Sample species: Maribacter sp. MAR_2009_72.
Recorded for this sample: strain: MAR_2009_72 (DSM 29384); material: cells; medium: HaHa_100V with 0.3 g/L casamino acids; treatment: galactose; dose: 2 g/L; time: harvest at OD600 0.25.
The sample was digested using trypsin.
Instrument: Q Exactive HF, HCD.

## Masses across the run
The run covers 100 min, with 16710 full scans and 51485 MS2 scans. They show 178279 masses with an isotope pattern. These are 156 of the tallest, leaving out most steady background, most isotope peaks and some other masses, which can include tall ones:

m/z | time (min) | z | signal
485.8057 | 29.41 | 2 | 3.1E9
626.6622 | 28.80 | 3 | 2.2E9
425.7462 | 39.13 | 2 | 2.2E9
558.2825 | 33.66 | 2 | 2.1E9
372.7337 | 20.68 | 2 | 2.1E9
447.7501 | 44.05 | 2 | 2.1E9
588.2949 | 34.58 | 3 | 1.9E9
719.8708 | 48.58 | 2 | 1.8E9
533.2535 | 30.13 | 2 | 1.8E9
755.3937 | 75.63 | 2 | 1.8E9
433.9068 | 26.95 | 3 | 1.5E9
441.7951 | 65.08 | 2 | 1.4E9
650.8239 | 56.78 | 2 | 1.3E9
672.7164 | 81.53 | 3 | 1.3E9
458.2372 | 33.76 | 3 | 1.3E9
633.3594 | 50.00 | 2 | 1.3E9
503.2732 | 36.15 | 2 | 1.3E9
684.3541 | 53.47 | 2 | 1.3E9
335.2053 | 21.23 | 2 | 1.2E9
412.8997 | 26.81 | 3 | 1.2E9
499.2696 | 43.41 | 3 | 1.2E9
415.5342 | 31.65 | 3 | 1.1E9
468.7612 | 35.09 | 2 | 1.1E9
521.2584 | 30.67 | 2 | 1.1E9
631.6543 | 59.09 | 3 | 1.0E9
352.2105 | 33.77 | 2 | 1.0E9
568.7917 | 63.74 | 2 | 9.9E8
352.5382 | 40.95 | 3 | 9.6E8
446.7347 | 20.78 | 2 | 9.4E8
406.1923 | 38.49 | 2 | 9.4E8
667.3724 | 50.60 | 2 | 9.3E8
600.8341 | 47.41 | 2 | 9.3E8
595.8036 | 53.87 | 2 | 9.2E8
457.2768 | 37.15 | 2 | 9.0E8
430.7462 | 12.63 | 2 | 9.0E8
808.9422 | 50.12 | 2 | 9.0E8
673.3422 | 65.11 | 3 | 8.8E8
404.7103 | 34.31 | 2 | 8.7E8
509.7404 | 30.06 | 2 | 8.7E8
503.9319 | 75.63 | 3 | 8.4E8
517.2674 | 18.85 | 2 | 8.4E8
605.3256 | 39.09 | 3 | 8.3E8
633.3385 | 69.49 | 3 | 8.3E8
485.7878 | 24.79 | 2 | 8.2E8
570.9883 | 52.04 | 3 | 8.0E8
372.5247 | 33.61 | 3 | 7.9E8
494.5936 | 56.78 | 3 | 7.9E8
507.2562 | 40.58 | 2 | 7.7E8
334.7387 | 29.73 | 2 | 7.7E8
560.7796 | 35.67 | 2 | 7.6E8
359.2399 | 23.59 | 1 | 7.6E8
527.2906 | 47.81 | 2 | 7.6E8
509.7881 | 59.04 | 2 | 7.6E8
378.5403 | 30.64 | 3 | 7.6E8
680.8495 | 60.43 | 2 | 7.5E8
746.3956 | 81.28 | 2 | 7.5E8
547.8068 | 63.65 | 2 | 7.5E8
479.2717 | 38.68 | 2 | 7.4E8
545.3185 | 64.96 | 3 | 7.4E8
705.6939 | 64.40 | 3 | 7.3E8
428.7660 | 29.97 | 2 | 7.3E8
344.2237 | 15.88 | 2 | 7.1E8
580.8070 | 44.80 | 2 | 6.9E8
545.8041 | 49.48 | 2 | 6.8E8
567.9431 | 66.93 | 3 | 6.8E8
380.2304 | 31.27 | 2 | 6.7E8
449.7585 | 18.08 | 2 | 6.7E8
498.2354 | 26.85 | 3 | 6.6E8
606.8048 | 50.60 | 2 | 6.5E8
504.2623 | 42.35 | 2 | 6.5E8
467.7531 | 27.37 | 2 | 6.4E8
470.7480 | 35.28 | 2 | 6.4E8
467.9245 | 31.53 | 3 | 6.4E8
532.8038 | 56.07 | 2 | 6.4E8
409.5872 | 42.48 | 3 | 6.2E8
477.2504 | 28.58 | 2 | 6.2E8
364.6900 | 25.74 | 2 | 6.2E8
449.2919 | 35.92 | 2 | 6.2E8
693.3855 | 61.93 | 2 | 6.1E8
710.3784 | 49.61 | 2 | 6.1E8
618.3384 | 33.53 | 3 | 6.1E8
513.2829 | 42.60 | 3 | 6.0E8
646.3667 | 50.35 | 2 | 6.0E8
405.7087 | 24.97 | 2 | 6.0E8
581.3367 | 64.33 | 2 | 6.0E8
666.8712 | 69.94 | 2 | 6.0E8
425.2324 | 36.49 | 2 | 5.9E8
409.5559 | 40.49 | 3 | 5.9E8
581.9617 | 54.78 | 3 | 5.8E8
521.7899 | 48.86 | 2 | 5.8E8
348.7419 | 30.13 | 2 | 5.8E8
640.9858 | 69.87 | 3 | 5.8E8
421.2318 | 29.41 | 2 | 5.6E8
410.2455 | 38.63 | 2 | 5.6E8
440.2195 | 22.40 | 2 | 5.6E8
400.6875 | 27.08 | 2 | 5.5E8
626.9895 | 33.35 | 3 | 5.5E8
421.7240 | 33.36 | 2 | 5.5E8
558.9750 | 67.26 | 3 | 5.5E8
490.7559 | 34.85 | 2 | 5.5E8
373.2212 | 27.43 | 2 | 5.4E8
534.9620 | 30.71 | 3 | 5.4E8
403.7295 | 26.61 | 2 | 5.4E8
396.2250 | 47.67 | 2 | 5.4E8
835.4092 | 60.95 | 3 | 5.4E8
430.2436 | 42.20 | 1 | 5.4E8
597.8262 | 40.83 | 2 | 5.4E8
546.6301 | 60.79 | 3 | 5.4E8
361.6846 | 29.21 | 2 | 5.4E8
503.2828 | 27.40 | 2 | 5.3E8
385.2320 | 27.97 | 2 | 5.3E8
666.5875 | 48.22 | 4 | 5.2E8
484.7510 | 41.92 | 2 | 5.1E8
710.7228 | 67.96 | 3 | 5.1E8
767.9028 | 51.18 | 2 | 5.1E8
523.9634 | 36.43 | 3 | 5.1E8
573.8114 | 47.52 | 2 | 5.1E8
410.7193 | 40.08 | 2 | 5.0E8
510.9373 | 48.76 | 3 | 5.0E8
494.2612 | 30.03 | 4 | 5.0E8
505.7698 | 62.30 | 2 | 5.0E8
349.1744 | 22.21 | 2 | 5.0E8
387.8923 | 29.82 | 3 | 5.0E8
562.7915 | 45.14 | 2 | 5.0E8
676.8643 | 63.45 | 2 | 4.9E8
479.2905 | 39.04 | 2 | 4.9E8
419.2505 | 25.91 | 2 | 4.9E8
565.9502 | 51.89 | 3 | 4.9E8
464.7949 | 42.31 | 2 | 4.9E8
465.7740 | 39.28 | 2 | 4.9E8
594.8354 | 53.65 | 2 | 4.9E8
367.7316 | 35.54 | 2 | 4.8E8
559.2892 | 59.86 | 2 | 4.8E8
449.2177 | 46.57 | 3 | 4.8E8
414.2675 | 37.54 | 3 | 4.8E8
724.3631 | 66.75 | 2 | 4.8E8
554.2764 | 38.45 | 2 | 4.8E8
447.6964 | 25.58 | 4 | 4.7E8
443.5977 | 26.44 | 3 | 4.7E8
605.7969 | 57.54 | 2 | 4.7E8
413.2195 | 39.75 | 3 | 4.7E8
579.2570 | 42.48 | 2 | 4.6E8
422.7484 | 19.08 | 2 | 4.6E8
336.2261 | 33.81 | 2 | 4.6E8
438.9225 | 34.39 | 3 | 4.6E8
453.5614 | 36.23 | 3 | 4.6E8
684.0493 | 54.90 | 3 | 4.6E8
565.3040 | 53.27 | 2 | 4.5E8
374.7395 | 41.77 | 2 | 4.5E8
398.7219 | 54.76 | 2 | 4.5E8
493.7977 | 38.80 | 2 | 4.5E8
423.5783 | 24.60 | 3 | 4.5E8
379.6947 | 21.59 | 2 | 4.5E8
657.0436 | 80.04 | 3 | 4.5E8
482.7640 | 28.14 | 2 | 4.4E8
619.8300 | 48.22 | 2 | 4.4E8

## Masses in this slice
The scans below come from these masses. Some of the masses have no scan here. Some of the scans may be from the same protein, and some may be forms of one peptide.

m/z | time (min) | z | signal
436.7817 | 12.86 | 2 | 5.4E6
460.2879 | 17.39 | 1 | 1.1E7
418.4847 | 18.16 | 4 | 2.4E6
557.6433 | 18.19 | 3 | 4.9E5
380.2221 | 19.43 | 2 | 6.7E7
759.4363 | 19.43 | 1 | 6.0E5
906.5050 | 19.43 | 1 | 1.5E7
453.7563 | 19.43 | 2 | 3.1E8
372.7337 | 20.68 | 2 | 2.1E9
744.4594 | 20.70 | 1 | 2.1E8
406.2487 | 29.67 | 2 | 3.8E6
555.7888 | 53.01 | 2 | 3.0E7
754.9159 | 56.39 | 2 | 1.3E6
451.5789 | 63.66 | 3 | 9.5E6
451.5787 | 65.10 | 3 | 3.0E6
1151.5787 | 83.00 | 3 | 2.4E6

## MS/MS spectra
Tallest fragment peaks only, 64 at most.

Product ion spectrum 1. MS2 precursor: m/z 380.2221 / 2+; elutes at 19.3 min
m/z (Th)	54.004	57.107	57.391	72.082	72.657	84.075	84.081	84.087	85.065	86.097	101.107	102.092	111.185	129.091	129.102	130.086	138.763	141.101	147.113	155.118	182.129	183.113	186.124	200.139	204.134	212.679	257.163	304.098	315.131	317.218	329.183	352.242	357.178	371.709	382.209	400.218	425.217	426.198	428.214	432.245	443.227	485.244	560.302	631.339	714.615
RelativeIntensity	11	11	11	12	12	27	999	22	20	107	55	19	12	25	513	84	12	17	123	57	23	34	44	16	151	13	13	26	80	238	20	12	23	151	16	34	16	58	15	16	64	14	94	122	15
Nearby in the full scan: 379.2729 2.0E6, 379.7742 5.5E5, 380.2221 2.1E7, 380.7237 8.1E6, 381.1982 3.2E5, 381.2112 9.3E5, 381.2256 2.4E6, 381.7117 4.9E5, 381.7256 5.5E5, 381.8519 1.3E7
Interpretation: KAGADLGK (almost certain)
Fragment ions:
* 84.081 = imm K-NH3
* 86.097 = imm L/I
* 101.107 = a1+
* 129.102 = y1-H2O+
* 130.086 = y1-NH3+
* 147.113 = y1+
* 182.129 = b2-H2O+
* 183.113 = b2-NH3+
* 186.124 = y2-H2O+
* 200.139 = b2+
* 204.134 = y2+
* 257.163 = b3+
* 315.131 = internal AGAD
* 317.218 = y3+
* 357.178 = internal GADL
* 371.709 = prec-NH3++
* 425.217 = b5-H2O+
* 426.198 = b5-NH3+
* 432.245 = y4+
* 443.227 = b5+
* 560.302 = y6+
* 631.339 = y7+

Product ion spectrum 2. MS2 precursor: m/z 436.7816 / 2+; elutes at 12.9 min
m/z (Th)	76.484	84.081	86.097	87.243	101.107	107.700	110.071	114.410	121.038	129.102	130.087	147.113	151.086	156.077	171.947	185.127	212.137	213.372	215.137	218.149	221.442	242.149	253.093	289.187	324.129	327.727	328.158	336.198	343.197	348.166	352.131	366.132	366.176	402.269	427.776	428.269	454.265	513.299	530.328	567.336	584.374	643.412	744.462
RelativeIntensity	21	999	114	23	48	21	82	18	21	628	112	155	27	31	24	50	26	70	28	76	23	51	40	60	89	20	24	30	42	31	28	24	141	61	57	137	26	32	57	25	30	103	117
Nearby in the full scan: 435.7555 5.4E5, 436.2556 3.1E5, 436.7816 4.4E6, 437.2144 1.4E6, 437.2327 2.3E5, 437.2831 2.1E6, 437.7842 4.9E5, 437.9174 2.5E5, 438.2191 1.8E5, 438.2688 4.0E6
Interpretation: KTIQIAAK (almost certain)
Fragment ions:
* 84.081 = imm K-NH3
* 86.097 = imm L/I
* 101.107 = a1+
* 129.102 = y1-H2O+
* 130.087 = y1-NH3+
* 147.113 = y1+
* 212.137 = b2-H2O+
* 218.149 = y2+
* 289.187 = y3+
* 343.197 = internal TIQ
* 402.269 = y4+
* 427.776 = prec-H2O++
* 428.269 = prec-NH3++
* 454.265 = b4-NH3+
* 513.299 = y5-NH3+
* 530.328 = y5+
* 584.374 = b5+
* 643.412 = y6+
* 744.462 = y7+

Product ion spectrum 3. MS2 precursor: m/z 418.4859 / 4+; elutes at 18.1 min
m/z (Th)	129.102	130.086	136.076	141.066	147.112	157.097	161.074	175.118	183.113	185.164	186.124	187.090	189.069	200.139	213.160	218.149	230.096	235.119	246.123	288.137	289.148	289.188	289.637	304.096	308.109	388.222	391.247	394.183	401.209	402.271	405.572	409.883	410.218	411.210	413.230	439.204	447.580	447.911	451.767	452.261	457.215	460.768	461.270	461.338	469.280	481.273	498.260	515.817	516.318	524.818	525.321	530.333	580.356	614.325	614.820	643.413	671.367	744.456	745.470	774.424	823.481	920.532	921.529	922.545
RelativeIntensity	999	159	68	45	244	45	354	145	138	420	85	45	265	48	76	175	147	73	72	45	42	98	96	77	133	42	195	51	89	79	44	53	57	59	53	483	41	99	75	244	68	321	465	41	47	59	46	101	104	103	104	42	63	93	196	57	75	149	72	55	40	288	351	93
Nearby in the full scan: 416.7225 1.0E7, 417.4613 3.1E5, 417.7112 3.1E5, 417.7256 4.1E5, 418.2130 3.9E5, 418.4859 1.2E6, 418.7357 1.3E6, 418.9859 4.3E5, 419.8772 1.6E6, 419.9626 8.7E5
Against scan 2, this peptide measures about 798.37 Da heavier. Recurring here: scan 2's y1+, y2+, y3+, y4+, y5+, y6+ and y7+.
Interpretation: EGRNPSTGKTIQIAAK (almost certain)
Fragment ions:
* 129.102 = y1-H2O+
* 130.086 = y1-NH3+
* 147.112 = y1+
* 200.139 = y2-H2O+
* 218.149 = y2+
* 289.188 = y3+
* 402.271 = y4+
* 405.572 = y12+++
* 439.204 = b4-H2O+
* 457.215 = b4+
* 515.817 = y10++
* 516.318 = y10++ 13C
* 530.333 = y5+
* 643.413 = y6+
* 744.456 = y7+

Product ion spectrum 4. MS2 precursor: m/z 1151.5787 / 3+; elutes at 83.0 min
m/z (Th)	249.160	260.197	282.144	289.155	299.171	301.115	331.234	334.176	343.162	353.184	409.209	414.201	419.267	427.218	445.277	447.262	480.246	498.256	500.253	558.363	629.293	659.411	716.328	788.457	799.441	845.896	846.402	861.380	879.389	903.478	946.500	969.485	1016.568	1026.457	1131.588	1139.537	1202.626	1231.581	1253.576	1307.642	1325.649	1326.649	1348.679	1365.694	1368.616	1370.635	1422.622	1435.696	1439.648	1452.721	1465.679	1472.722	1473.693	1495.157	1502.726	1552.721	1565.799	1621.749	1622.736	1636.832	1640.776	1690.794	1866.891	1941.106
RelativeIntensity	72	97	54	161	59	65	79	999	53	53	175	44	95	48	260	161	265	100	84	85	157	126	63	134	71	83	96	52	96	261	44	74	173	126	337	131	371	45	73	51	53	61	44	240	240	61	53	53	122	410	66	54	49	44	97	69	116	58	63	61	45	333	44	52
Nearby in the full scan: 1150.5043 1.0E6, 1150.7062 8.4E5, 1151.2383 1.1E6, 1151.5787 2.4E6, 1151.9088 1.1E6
Interpretation: GIYLPPSAFESYFLNDALSYADLDETINALK with an M+2 precursor (almost certain)
Fragment ions:
* 260.197 = y2+
* 282.144 = internal PPS
* 299.171 = internal INA
* 301.115 = internal NDA
* 331.234 = y3+
* 334.176 = b3+
* 343.162 = internal LND
* 353.184 = internal PPSA
* 414.201 = internal LNDA
* 419.267 = a4+
* 445.277 = y4+
* 447.262 = b4+
* 500.253 = internal PPSAF
* 558.363 = y5+
* 629.293 = internal PPSAFE
* 659.411 = y6+
* 788.457 = y7+
* 799.441 = b8+
* 903.478 = y8+
* 946.500 = b9+
* 1016.568 = y9+
* 1131.588 = y10+
* 1202.626 = y11+
* 1307.642 = b12-H2O+
* 1325.649 = b12+
* 1326.649 = y23++
* 1348.679 = y12-NH3+
* 1365.694 = y12+
* 1435.696 = y13-NH3+
* 1452.721 = y13+
* 1472.722 = b13+
* 1502.726 = y27++
* 1565.799 = y14+
* 1636.832 = y15+
* 1640.776 = y29++

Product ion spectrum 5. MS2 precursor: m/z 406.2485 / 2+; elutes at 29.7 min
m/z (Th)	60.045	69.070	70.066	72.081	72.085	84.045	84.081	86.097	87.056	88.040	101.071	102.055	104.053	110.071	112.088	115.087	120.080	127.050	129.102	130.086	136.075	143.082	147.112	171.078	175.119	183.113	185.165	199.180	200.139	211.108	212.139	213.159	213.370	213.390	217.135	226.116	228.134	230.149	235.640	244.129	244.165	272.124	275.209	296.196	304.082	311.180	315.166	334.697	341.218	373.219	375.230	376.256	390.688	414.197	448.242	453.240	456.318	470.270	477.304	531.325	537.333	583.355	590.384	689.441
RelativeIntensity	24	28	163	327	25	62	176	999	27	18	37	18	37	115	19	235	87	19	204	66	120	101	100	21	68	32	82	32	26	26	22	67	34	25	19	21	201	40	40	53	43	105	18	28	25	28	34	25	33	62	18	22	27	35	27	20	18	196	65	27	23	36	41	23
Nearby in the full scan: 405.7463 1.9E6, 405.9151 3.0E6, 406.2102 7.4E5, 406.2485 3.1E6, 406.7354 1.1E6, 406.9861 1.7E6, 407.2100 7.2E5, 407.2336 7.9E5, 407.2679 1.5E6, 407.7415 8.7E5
Interpretation: INLPPTR with an M+1 precursor (highly likely)
Fragment ions:
* 70.066 = imm P
* 86.097 = imm L/I
* 87.056 = imm N
* 112.088 = imm R-NH3
* 175.119 = y1+
* 200.139 = a2+
* 211.108 = b2-NH3+
* 228.134 = b2+
* 235.640 = y4++
* 341.218 = b3+
* 373.219 = y3+
* 453.240 = y4-NH3+
* 470.270 = y4+
* 583.355 = y5+

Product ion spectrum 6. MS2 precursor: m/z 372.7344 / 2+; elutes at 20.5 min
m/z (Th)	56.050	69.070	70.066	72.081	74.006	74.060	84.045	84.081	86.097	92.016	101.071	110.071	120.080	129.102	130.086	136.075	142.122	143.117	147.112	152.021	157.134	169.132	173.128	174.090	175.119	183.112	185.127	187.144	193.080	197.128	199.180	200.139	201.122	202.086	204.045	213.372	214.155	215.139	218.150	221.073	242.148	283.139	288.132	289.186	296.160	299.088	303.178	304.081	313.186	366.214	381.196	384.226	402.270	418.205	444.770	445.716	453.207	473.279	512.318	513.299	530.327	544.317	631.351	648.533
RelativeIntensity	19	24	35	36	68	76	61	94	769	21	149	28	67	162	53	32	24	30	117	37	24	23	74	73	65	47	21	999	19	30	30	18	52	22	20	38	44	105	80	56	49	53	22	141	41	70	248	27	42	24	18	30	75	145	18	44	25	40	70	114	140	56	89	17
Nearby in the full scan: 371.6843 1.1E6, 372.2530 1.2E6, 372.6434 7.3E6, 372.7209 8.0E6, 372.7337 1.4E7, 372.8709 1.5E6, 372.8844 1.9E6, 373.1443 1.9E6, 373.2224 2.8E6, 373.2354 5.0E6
Against scan 2, this peptide measures about 128.09 Da lighter. Shared peaks include scan 2's y1+, y2+, y3+, y4+ and y5+.
Interpretation: TIQIAAK (almost certain)
Fragment ions:
* 74.060 = a1+
* 84.045 = imm Q-NH3
* 84.081 = imm K-NH3
* 86.097 = imm L/I
* 101.071 = imm Q
* 129.102 = y1-H2O+
* 130.086 = y1-NH3+
* 147.112 = y1+
* 157.134 = internal IA-CO
* 185.127 = internal IA
* 187.144 = a2+
* 197.128 = b2-H2O+
* 200.139 = y2-H2O+
* 201.122 = y2-NH3+
* 214.155 = internal IQ-CO
* 215.139 = b2+
* 218.150 = y2+
* 242.148 = internal IQ
* 289.186 = y3+
* 313.186 = internal QIA
* 384.226 = internal QIAA
* 402.270 = y4+
* 513.299 = y5-NH3+
* 530.327 = y5+

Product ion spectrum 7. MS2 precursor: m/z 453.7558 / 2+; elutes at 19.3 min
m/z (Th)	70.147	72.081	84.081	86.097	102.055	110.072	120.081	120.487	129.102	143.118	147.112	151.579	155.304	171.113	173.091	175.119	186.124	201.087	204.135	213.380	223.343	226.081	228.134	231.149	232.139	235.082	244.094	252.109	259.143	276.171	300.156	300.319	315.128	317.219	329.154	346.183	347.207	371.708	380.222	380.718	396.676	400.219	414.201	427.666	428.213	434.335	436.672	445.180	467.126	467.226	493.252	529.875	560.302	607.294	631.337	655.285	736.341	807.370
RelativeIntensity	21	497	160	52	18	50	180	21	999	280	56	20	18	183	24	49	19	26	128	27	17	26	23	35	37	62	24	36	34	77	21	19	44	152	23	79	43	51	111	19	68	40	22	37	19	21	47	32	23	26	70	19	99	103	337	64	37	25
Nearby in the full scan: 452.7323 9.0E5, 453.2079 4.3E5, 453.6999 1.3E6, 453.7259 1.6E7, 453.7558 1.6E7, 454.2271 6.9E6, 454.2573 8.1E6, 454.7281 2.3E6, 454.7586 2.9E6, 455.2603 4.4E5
Against scan 1, this peptide measures about 147.07 Da heavier. The two peak together, so the shorter may have broken off the longer in the ion source. The peaks in common include that scan's y1+, y2+, y3+, y6+ and y7+. Shifted by that mass: scan 1's b2+ to 347.207 (b3+ here).
Interpretation: FKAGADLGK (almost certain)
Fragment ions:
* 84.081 = imm K-NH3
* 86.097 = imm L/I
* 120.081 = imm F
* 129.102 = y1-H2O+
* 147.112 = y1+
* 186.124 = y2-H2O+
* 204.135 = y2+
* 244.094 = internal GAD
* 259.143 = b2-NH3+
* 276.171 = b2+
* 300.156 = internal ADL
* 315.128 = internal AGAD
* 317.219 = y3+
* 347.207 = b3+
* 371.708 = y8-NH3++
* 380.222 = y8++
* 560.302 = y6+
* 631.337 = y7+

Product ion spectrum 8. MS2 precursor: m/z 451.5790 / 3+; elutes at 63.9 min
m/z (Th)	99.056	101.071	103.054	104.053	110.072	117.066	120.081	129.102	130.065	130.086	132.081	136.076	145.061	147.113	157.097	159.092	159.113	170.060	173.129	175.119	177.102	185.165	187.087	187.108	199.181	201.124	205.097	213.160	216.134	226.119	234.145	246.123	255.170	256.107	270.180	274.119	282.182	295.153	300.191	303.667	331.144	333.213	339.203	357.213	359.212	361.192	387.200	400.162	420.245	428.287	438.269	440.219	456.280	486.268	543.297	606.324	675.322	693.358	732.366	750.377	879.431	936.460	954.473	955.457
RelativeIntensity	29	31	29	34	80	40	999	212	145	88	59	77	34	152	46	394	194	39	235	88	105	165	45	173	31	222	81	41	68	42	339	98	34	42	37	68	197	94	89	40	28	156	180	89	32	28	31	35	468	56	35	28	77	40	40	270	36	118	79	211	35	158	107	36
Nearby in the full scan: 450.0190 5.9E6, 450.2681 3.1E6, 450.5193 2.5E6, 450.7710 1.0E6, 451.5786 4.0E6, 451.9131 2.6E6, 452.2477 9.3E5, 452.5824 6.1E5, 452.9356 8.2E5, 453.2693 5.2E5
Interpretation: VSLVGFGSWSVSK (almost certain)
Fragment ions:
* 117.066 = internal GS-CO
* 120.081 = imm F
* 129.102 = y1-H2O+
* 130.086 = y1-NH3+
* 145.061 = internal GS
* 147.113 = y1+
* 157.097 = internal VG
* 159.092 = imm W
* 159.113 = a2+
* 173.129 = internal SL-CO
* 177.102 = internal GF-CO
* 185.165 = internal LV-CO
* 187.108 = b2+
* 201.124 = internal SL
* 205.097 = internal GF
* 213.160 = internal LV
* 216.134 = y2-H2O+
* 234.145 = y2+
* 246.123 = internal SW-CO
* 256.107 = internal SW-H2O
* 270.180 = internal LVG
* 274.119 = internal SW
* 282.182 = b3-H2O+
* 295.153 = y5-NH3++
* 300.191 = b3+
* 303.667 = y5++
* 333.213 = y3+
* 357.213 = internal SLVG
* 420.245 = y4+
* 428.287 = a5+
* 438.269 = b5-H2O+
* 440.219 = y8-H2O++
* 456.280 = b5+
* 606.324 = y5+
* 693.358 = y6+
* 732.366 = y7-H2O+
* 750.377 = y7+
* 879.431 = y8-H2O+
* 936.460 = y9-H2O+
* 954.473 = y9+

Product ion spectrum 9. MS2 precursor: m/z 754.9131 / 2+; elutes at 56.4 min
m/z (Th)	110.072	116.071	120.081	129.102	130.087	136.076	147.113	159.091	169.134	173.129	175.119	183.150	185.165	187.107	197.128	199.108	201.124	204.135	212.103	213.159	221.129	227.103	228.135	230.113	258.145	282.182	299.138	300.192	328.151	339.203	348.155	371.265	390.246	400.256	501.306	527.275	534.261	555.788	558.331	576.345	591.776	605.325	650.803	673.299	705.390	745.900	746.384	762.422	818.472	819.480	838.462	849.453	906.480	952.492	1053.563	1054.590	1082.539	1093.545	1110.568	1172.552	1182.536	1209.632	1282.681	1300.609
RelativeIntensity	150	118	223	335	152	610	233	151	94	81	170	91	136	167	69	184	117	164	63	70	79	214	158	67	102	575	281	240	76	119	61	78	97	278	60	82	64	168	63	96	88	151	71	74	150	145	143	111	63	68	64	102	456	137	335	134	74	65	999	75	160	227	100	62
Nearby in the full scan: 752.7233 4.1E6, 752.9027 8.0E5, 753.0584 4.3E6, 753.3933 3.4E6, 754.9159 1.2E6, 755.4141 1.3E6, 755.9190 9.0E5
Relative to scan 8, the neutral mass is about 156.10 Da heavier. Shared peaks include scan 8's b2+ and b3+. Moved by the same mass: that scan's y2+ to 390.246 (y3+ here), y4+ to 576.345 (y5+ here), y5+ to 762.422 (y6+ here), y6+ to 849.453 (y7+ here), y7+ to 906.480 (y8+ here).
Interpretation: VSLVGFGSWSVSKR (almost certain)
Fragment ions:
* 120.081 = imm F
* 159.091 = imm W
* 173.129 = internal SL-CO
* 175.119 = y1+
* 185.165 = internal LV-CO
* 187.107 = b2+
* 201.124 = internal SL
* 213.159 = internal LV
* 282.182 = b3-H2O+
* 300.192 = b3+
* 390.246 = y3+
* 527.275 = y9++
* 555.788 = y10++
* 558.331 = y5-H2O+
* 576.345 = y5+
* 605.325 = y11++
* 705.390 = y13++
* 745.900 = prec-H2O++
* 762.422 = y6+
* 849.453 = y7+
* 906.480 = y8+
* 1053.563 = y9+
* 1093.545 = y10-NH3+
* 1110.568 = y10+
* 1209.632 = y11+

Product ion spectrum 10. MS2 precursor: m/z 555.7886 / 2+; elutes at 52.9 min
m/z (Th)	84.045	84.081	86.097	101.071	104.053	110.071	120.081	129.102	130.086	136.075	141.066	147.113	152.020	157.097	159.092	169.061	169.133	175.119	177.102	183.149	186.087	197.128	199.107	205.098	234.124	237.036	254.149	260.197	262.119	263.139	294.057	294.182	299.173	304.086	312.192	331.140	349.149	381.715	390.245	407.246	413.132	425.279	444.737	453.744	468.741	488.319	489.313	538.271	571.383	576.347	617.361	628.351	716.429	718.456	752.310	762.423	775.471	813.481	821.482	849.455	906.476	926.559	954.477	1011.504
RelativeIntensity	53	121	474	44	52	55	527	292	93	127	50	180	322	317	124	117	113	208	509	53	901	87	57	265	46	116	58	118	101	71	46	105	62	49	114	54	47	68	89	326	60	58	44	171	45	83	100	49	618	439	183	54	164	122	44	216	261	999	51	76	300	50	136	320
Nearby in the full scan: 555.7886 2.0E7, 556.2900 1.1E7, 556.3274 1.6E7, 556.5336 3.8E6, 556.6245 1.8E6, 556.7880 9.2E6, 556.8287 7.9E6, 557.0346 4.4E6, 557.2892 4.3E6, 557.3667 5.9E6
Relative to scan 9, this peptide measures about 398.25 Da lighter. The peaks in common include scan 9's y1+, y3+, y5+, y6+, y7+ and y8+.
Interpretation: GFGSWSVSKR (almost certain)
Fragment ions:
* 84.081 = imm K-NH3
* 120.081 = imm F
* 159.092 = imm W
* 175.119 = y1+
* 177.102 = a2+
* 205.098 = b2+
* 234.124 = a3+
* 262.119 = b3+
* 331.140 = b4-H2O+
* 349.149 = b4+
* 381.715 = y6++
* 390.245 = y3+
* 444.737 = y8-H2O++
* 453.744 = y8++
* 489.313 = y4+
* 576.347 = y5+
* 762.423 = y6+
* 849.455 = y7+
* 906.476 = y8+

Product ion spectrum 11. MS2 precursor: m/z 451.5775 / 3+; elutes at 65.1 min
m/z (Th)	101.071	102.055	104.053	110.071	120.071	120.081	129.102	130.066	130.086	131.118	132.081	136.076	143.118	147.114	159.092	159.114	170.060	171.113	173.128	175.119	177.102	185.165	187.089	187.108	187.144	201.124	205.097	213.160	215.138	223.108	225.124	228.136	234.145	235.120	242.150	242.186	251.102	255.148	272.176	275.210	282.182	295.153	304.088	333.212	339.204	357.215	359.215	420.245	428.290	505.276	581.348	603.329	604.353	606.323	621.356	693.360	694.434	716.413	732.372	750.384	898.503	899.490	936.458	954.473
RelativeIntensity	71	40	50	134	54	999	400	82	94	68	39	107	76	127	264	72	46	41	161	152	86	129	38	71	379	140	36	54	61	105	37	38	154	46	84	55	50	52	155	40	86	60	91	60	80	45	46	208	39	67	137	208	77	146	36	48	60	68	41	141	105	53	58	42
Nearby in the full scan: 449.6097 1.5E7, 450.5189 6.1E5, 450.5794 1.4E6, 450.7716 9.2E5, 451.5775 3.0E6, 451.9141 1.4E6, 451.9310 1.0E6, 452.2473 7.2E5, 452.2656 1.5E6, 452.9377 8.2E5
The same precursor as scan 8. Shared peaks include scan 8's y1+, y2+, y3+, y4+, y5+, y6+, y7+ and y9+.
Interpretation: VSLVGFGSWSVSK (almost certain)
Fragment ions:
* 120.081 = imm F
* 129.102 = y1-H2O+
* 130.086 = y1-NH3+
* 147.114 = y1+
* 159.092 = imm W
* 159.114 = a2+
* 187.108 = b2+
* 234.145 = y2+
* 282.182 = b3-H2O+
* 295.153 = y5-NH3++
* 333.212 = y3+
* 357.215 = internal SLVG
* 420.245 = y4+
* 606.323 = y5+
* 693.360 = y6+
* 732.372 = y7-H2O+
* 750.384 = y7+
* 936.458 = y9-H2O+
* 954.473 = y9+

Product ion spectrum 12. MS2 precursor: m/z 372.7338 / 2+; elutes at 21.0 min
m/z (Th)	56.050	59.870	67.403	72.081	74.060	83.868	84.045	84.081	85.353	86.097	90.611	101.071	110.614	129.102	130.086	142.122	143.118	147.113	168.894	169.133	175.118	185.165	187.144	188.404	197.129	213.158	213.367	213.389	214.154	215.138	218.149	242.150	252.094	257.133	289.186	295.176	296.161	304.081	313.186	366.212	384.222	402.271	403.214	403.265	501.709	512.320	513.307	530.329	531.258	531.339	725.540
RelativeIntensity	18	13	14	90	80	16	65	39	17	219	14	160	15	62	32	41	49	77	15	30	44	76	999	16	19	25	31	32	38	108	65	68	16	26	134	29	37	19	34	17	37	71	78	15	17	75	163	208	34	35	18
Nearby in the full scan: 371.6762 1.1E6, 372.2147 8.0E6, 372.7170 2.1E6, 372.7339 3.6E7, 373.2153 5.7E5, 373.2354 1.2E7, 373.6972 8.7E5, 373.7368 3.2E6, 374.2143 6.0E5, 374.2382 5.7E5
The same precursor as scan 6. The peaks in common include scan 6's b2+, y1+, y2+, y3+, y4+ and y5+.
Interpretation: TIQIAAK (almost certain)
Fragment ions:
* 74.060 = a1+
* 84.045 = imm Q-NH3
* 84.081 = imm K-NH3
* 86.097 = imm L/I
* 101.071 = imm Q
* 129.102 = y1-H2O+
* 130.086 = y1-NH3+
* 147.113 = y1+
* 187.144 = a2+
* 197.129 = b2-H2O+
* 214.154 = internal IQ-CO
* 215.138 = b2+
* 218.149 = y2+
* 242.150 = internal IQ
* 289.186 = y3+
* 313.186 = internal QIA
* 384.222 = internal QIAA
* 402.271 = y4+
* 513.307 = y5-NH3+
* 530.329 = y5+

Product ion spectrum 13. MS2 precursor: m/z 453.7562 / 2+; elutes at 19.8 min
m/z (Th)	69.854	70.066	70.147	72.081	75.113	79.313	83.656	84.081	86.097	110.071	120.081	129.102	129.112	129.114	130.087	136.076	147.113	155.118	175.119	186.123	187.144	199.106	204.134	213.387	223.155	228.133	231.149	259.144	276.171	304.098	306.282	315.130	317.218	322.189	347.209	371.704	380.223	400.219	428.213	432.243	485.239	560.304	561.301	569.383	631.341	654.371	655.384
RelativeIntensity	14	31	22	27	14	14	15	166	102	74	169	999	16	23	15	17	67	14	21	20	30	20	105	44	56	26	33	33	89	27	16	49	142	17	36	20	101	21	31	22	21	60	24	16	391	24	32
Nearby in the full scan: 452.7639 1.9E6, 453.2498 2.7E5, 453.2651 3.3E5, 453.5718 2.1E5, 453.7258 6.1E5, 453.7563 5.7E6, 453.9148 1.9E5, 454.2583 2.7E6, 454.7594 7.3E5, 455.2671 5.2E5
Same precursor as scan 7. Shared peaks include scan 7's b2+, b3+, y1+, y2+, y3+, y6+, y7+ and y8++.
Interpretation: FKAGADLGK (almost certain)
Fragment ions:
* 84.081 = imm K-NH3
* 86.097 = imm L/I
* 120.081 = imm F
* 129.102 = y1-H2O+
* 130.087 = y1-NH3+
* 147.113 = y1+
* 186.123 = y2-H2O+
* 204.134 = y2+
* 259.144 = b2-NH3+
* 276.171 = b2+
* 315.130 = internal AGAD
* 317.218 = y3+
* 347.209 = b3+
* 380.223 = y8++
* 432.243 = y4+
* 560.304 = y6+
* 631.341 = y7+

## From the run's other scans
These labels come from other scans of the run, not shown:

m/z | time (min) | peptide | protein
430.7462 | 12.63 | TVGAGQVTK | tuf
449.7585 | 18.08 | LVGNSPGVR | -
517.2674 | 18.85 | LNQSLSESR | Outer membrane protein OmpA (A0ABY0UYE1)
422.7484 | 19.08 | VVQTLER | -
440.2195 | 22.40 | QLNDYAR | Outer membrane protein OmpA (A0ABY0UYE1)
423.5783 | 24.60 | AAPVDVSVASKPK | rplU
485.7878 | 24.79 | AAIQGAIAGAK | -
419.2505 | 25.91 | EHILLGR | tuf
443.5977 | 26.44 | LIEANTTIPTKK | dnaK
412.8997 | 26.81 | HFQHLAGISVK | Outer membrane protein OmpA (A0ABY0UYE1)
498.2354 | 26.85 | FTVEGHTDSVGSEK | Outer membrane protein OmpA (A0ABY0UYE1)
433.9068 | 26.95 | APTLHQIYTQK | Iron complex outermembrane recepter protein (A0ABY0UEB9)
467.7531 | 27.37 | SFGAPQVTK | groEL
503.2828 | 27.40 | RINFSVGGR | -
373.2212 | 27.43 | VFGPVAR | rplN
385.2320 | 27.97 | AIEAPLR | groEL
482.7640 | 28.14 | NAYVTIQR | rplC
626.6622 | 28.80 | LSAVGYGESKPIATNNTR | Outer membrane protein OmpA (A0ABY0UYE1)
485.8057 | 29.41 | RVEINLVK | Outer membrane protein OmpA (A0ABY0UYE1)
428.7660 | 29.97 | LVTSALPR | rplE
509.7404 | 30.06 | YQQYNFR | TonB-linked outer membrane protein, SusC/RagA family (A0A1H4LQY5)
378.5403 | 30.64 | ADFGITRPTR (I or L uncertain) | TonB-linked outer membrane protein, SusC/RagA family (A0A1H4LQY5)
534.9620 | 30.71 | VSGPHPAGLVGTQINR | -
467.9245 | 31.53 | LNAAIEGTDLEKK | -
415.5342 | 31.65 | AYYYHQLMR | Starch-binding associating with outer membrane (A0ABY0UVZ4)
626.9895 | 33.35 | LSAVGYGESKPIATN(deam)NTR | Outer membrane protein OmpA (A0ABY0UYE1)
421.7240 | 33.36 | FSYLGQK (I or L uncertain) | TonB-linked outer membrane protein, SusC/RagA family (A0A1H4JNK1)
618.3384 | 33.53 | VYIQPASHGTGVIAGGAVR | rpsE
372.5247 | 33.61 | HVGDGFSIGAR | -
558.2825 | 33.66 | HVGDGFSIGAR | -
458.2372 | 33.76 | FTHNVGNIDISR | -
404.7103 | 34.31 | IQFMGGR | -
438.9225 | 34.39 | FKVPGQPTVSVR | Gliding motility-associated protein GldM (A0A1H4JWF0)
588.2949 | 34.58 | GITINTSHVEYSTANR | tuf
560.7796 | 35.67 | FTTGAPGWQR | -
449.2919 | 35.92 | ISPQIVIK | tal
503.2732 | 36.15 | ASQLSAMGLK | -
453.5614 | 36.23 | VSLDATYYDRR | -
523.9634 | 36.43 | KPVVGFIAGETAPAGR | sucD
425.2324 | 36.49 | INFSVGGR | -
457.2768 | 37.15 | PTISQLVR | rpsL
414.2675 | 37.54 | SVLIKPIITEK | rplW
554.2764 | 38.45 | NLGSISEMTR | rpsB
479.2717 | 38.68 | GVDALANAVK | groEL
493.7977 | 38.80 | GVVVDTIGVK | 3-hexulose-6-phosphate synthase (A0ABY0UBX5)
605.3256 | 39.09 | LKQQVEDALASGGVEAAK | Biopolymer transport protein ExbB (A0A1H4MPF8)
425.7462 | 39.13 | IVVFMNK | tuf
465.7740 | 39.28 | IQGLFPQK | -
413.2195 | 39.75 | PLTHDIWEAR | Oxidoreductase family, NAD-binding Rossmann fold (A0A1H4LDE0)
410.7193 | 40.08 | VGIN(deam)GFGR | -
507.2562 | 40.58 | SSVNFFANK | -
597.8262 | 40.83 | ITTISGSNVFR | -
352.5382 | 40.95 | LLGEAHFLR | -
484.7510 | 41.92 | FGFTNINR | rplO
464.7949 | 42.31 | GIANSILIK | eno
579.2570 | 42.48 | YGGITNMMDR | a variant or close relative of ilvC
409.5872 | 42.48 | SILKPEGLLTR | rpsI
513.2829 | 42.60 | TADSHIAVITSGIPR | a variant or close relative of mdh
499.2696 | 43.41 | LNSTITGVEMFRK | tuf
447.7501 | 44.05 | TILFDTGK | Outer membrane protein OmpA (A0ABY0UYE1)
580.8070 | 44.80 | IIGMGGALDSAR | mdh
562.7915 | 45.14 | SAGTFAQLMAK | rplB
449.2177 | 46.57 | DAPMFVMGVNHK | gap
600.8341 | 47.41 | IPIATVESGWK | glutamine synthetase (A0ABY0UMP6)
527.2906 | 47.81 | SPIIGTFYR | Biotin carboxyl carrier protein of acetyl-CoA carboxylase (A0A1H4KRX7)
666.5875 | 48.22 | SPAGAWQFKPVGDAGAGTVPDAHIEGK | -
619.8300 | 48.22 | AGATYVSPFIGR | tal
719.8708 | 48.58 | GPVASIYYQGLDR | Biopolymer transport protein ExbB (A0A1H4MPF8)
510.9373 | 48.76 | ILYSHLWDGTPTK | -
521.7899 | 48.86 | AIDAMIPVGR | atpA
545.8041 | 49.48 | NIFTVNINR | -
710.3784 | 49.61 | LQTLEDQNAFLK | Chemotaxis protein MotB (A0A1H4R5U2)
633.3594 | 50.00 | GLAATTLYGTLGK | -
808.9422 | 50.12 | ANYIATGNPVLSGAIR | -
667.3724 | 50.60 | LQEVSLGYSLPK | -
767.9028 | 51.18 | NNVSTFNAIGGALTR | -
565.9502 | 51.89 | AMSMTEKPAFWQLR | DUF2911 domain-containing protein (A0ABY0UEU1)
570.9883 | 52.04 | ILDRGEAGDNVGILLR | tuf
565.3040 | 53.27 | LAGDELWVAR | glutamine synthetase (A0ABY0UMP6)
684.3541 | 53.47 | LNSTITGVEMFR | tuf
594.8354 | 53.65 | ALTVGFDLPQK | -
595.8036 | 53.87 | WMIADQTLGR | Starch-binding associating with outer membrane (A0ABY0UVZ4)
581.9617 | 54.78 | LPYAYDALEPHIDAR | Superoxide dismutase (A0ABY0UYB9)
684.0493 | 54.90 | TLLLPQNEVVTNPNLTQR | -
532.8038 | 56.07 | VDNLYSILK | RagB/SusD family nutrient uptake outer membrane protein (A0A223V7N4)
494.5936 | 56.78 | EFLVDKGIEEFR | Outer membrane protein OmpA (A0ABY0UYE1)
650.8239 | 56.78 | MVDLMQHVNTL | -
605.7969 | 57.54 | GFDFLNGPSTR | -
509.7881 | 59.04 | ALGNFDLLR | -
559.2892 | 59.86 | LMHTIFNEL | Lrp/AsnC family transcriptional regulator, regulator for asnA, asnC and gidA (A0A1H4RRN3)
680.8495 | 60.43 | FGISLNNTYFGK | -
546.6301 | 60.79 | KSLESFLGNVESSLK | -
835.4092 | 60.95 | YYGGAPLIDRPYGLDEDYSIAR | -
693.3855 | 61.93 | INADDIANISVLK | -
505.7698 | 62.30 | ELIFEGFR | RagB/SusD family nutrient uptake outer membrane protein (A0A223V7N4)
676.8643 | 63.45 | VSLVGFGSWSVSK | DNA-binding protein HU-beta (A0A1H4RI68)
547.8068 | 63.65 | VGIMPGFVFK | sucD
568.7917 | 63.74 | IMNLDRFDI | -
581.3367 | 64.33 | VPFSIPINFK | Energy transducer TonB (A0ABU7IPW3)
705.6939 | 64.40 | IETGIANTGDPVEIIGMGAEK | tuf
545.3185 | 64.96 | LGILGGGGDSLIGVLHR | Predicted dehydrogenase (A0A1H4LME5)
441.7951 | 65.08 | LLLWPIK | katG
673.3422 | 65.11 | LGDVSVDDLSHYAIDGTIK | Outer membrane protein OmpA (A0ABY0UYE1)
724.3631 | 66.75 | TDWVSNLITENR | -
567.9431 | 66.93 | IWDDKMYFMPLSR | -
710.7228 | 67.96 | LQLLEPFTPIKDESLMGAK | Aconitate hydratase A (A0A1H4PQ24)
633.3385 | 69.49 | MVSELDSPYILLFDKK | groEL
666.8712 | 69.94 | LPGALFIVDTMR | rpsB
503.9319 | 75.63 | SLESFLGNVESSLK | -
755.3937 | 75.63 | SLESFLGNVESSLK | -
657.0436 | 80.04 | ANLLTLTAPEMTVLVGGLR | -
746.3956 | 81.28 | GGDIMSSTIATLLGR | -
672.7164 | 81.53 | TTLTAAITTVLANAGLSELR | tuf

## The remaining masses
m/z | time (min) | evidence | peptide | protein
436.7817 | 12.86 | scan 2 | KTIQIAAK | DNA-binding protein HU-beta (A0A1H4RI68)
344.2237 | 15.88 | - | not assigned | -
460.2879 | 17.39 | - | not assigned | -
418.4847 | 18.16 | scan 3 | EGRNPSTGKTIQIAAK | DNA-binding protein HU-beta (A0A1H4RI68)
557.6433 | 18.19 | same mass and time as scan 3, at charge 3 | EGRNPSTGKTIQIAAK | DNA-binding protein HU-beta (A0A1H4RI68)
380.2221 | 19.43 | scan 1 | KAGADLGK | DNA-binding protein HU-beta (A0A1H4RI68)
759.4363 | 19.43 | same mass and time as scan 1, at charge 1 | KAGADLGK | DNA-binding protein HU-beta (A0A1H4RI68)
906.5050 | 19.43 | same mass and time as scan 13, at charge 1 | FKAGADLGK | DNA-binding protein HU-beta (A0A1H4RI68)
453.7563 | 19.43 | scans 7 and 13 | FKAGADLGK | DNA-binding protein HU-beta (A0A1H4RI68)
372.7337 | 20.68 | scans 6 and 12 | TIQIAAK | DNA-binding protein HU-beta (A0A1H4RI68)
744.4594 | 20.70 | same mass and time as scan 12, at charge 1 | TIQIAAK | DNA-binding protein HU-beta (A0A1H4RI68)
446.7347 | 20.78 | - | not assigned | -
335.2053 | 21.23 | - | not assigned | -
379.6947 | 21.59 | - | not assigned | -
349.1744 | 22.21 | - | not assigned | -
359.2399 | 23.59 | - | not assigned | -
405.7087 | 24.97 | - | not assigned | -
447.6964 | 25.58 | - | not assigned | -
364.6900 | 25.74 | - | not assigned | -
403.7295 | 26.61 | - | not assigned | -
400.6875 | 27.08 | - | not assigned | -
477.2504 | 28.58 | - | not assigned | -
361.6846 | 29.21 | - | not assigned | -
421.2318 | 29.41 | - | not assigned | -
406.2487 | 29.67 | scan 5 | INLPPTR with an M+1 precursor | -
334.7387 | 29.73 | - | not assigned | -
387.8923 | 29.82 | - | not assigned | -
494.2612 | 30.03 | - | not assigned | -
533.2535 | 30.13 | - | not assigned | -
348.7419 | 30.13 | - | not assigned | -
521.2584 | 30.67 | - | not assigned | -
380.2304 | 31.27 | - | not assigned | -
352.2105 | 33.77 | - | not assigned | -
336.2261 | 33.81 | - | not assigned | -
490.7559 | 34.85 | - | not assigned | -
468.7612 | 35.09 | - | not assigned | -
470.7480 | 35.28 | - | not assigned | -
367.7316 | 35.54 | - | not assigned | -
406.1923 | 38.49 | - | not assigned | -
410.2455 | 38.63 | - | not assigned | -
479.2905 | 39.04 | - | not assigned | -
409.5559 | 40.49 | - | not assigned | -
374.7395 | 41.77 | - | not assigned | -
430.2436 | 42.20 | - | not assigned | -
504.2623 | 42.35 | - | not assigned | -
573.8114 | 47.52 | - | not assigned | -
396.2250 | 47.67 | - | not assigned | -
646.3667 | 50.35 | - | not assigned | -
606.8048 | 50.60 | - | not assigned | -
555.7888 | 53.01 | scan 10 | GFGSWSVSKR | DNA-binding protein HU-beta (A0A1H4RI68)
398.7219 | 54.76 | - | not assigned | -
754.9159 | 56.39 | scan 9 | VSLVGFGSWSVSKR | DNA-binding protein HU-beta (A0A1H4RI68)
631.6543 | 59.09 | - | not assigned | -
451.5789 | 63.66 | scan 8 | VSLVGFGSWSVSK | DNA-binding protein HU-beta (A0A1H4RI68)
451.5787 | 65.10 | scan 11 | VSLVGFGSWSVSK | DNA-binding protein HU-beta (A0A1H4RI68)
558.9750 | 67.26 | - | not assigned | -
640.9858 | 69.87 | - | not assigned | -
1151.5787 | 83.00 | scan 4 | GIYLPPSAFESYFLNDALSYADLDETINALK with an M+2 precursor | -

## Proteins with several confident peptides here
- Scans 1, 2, 3, 6, 7, 8, 9, 10, 11, 12 and 13: 8 peptides of DNA-binding protein HU-beta (SAMN05192540_2874, A0A1H4RI68, Maribacter dokdonensis). These scans cover residues 42-55, 59-74 and 79-87 of its 90 residues.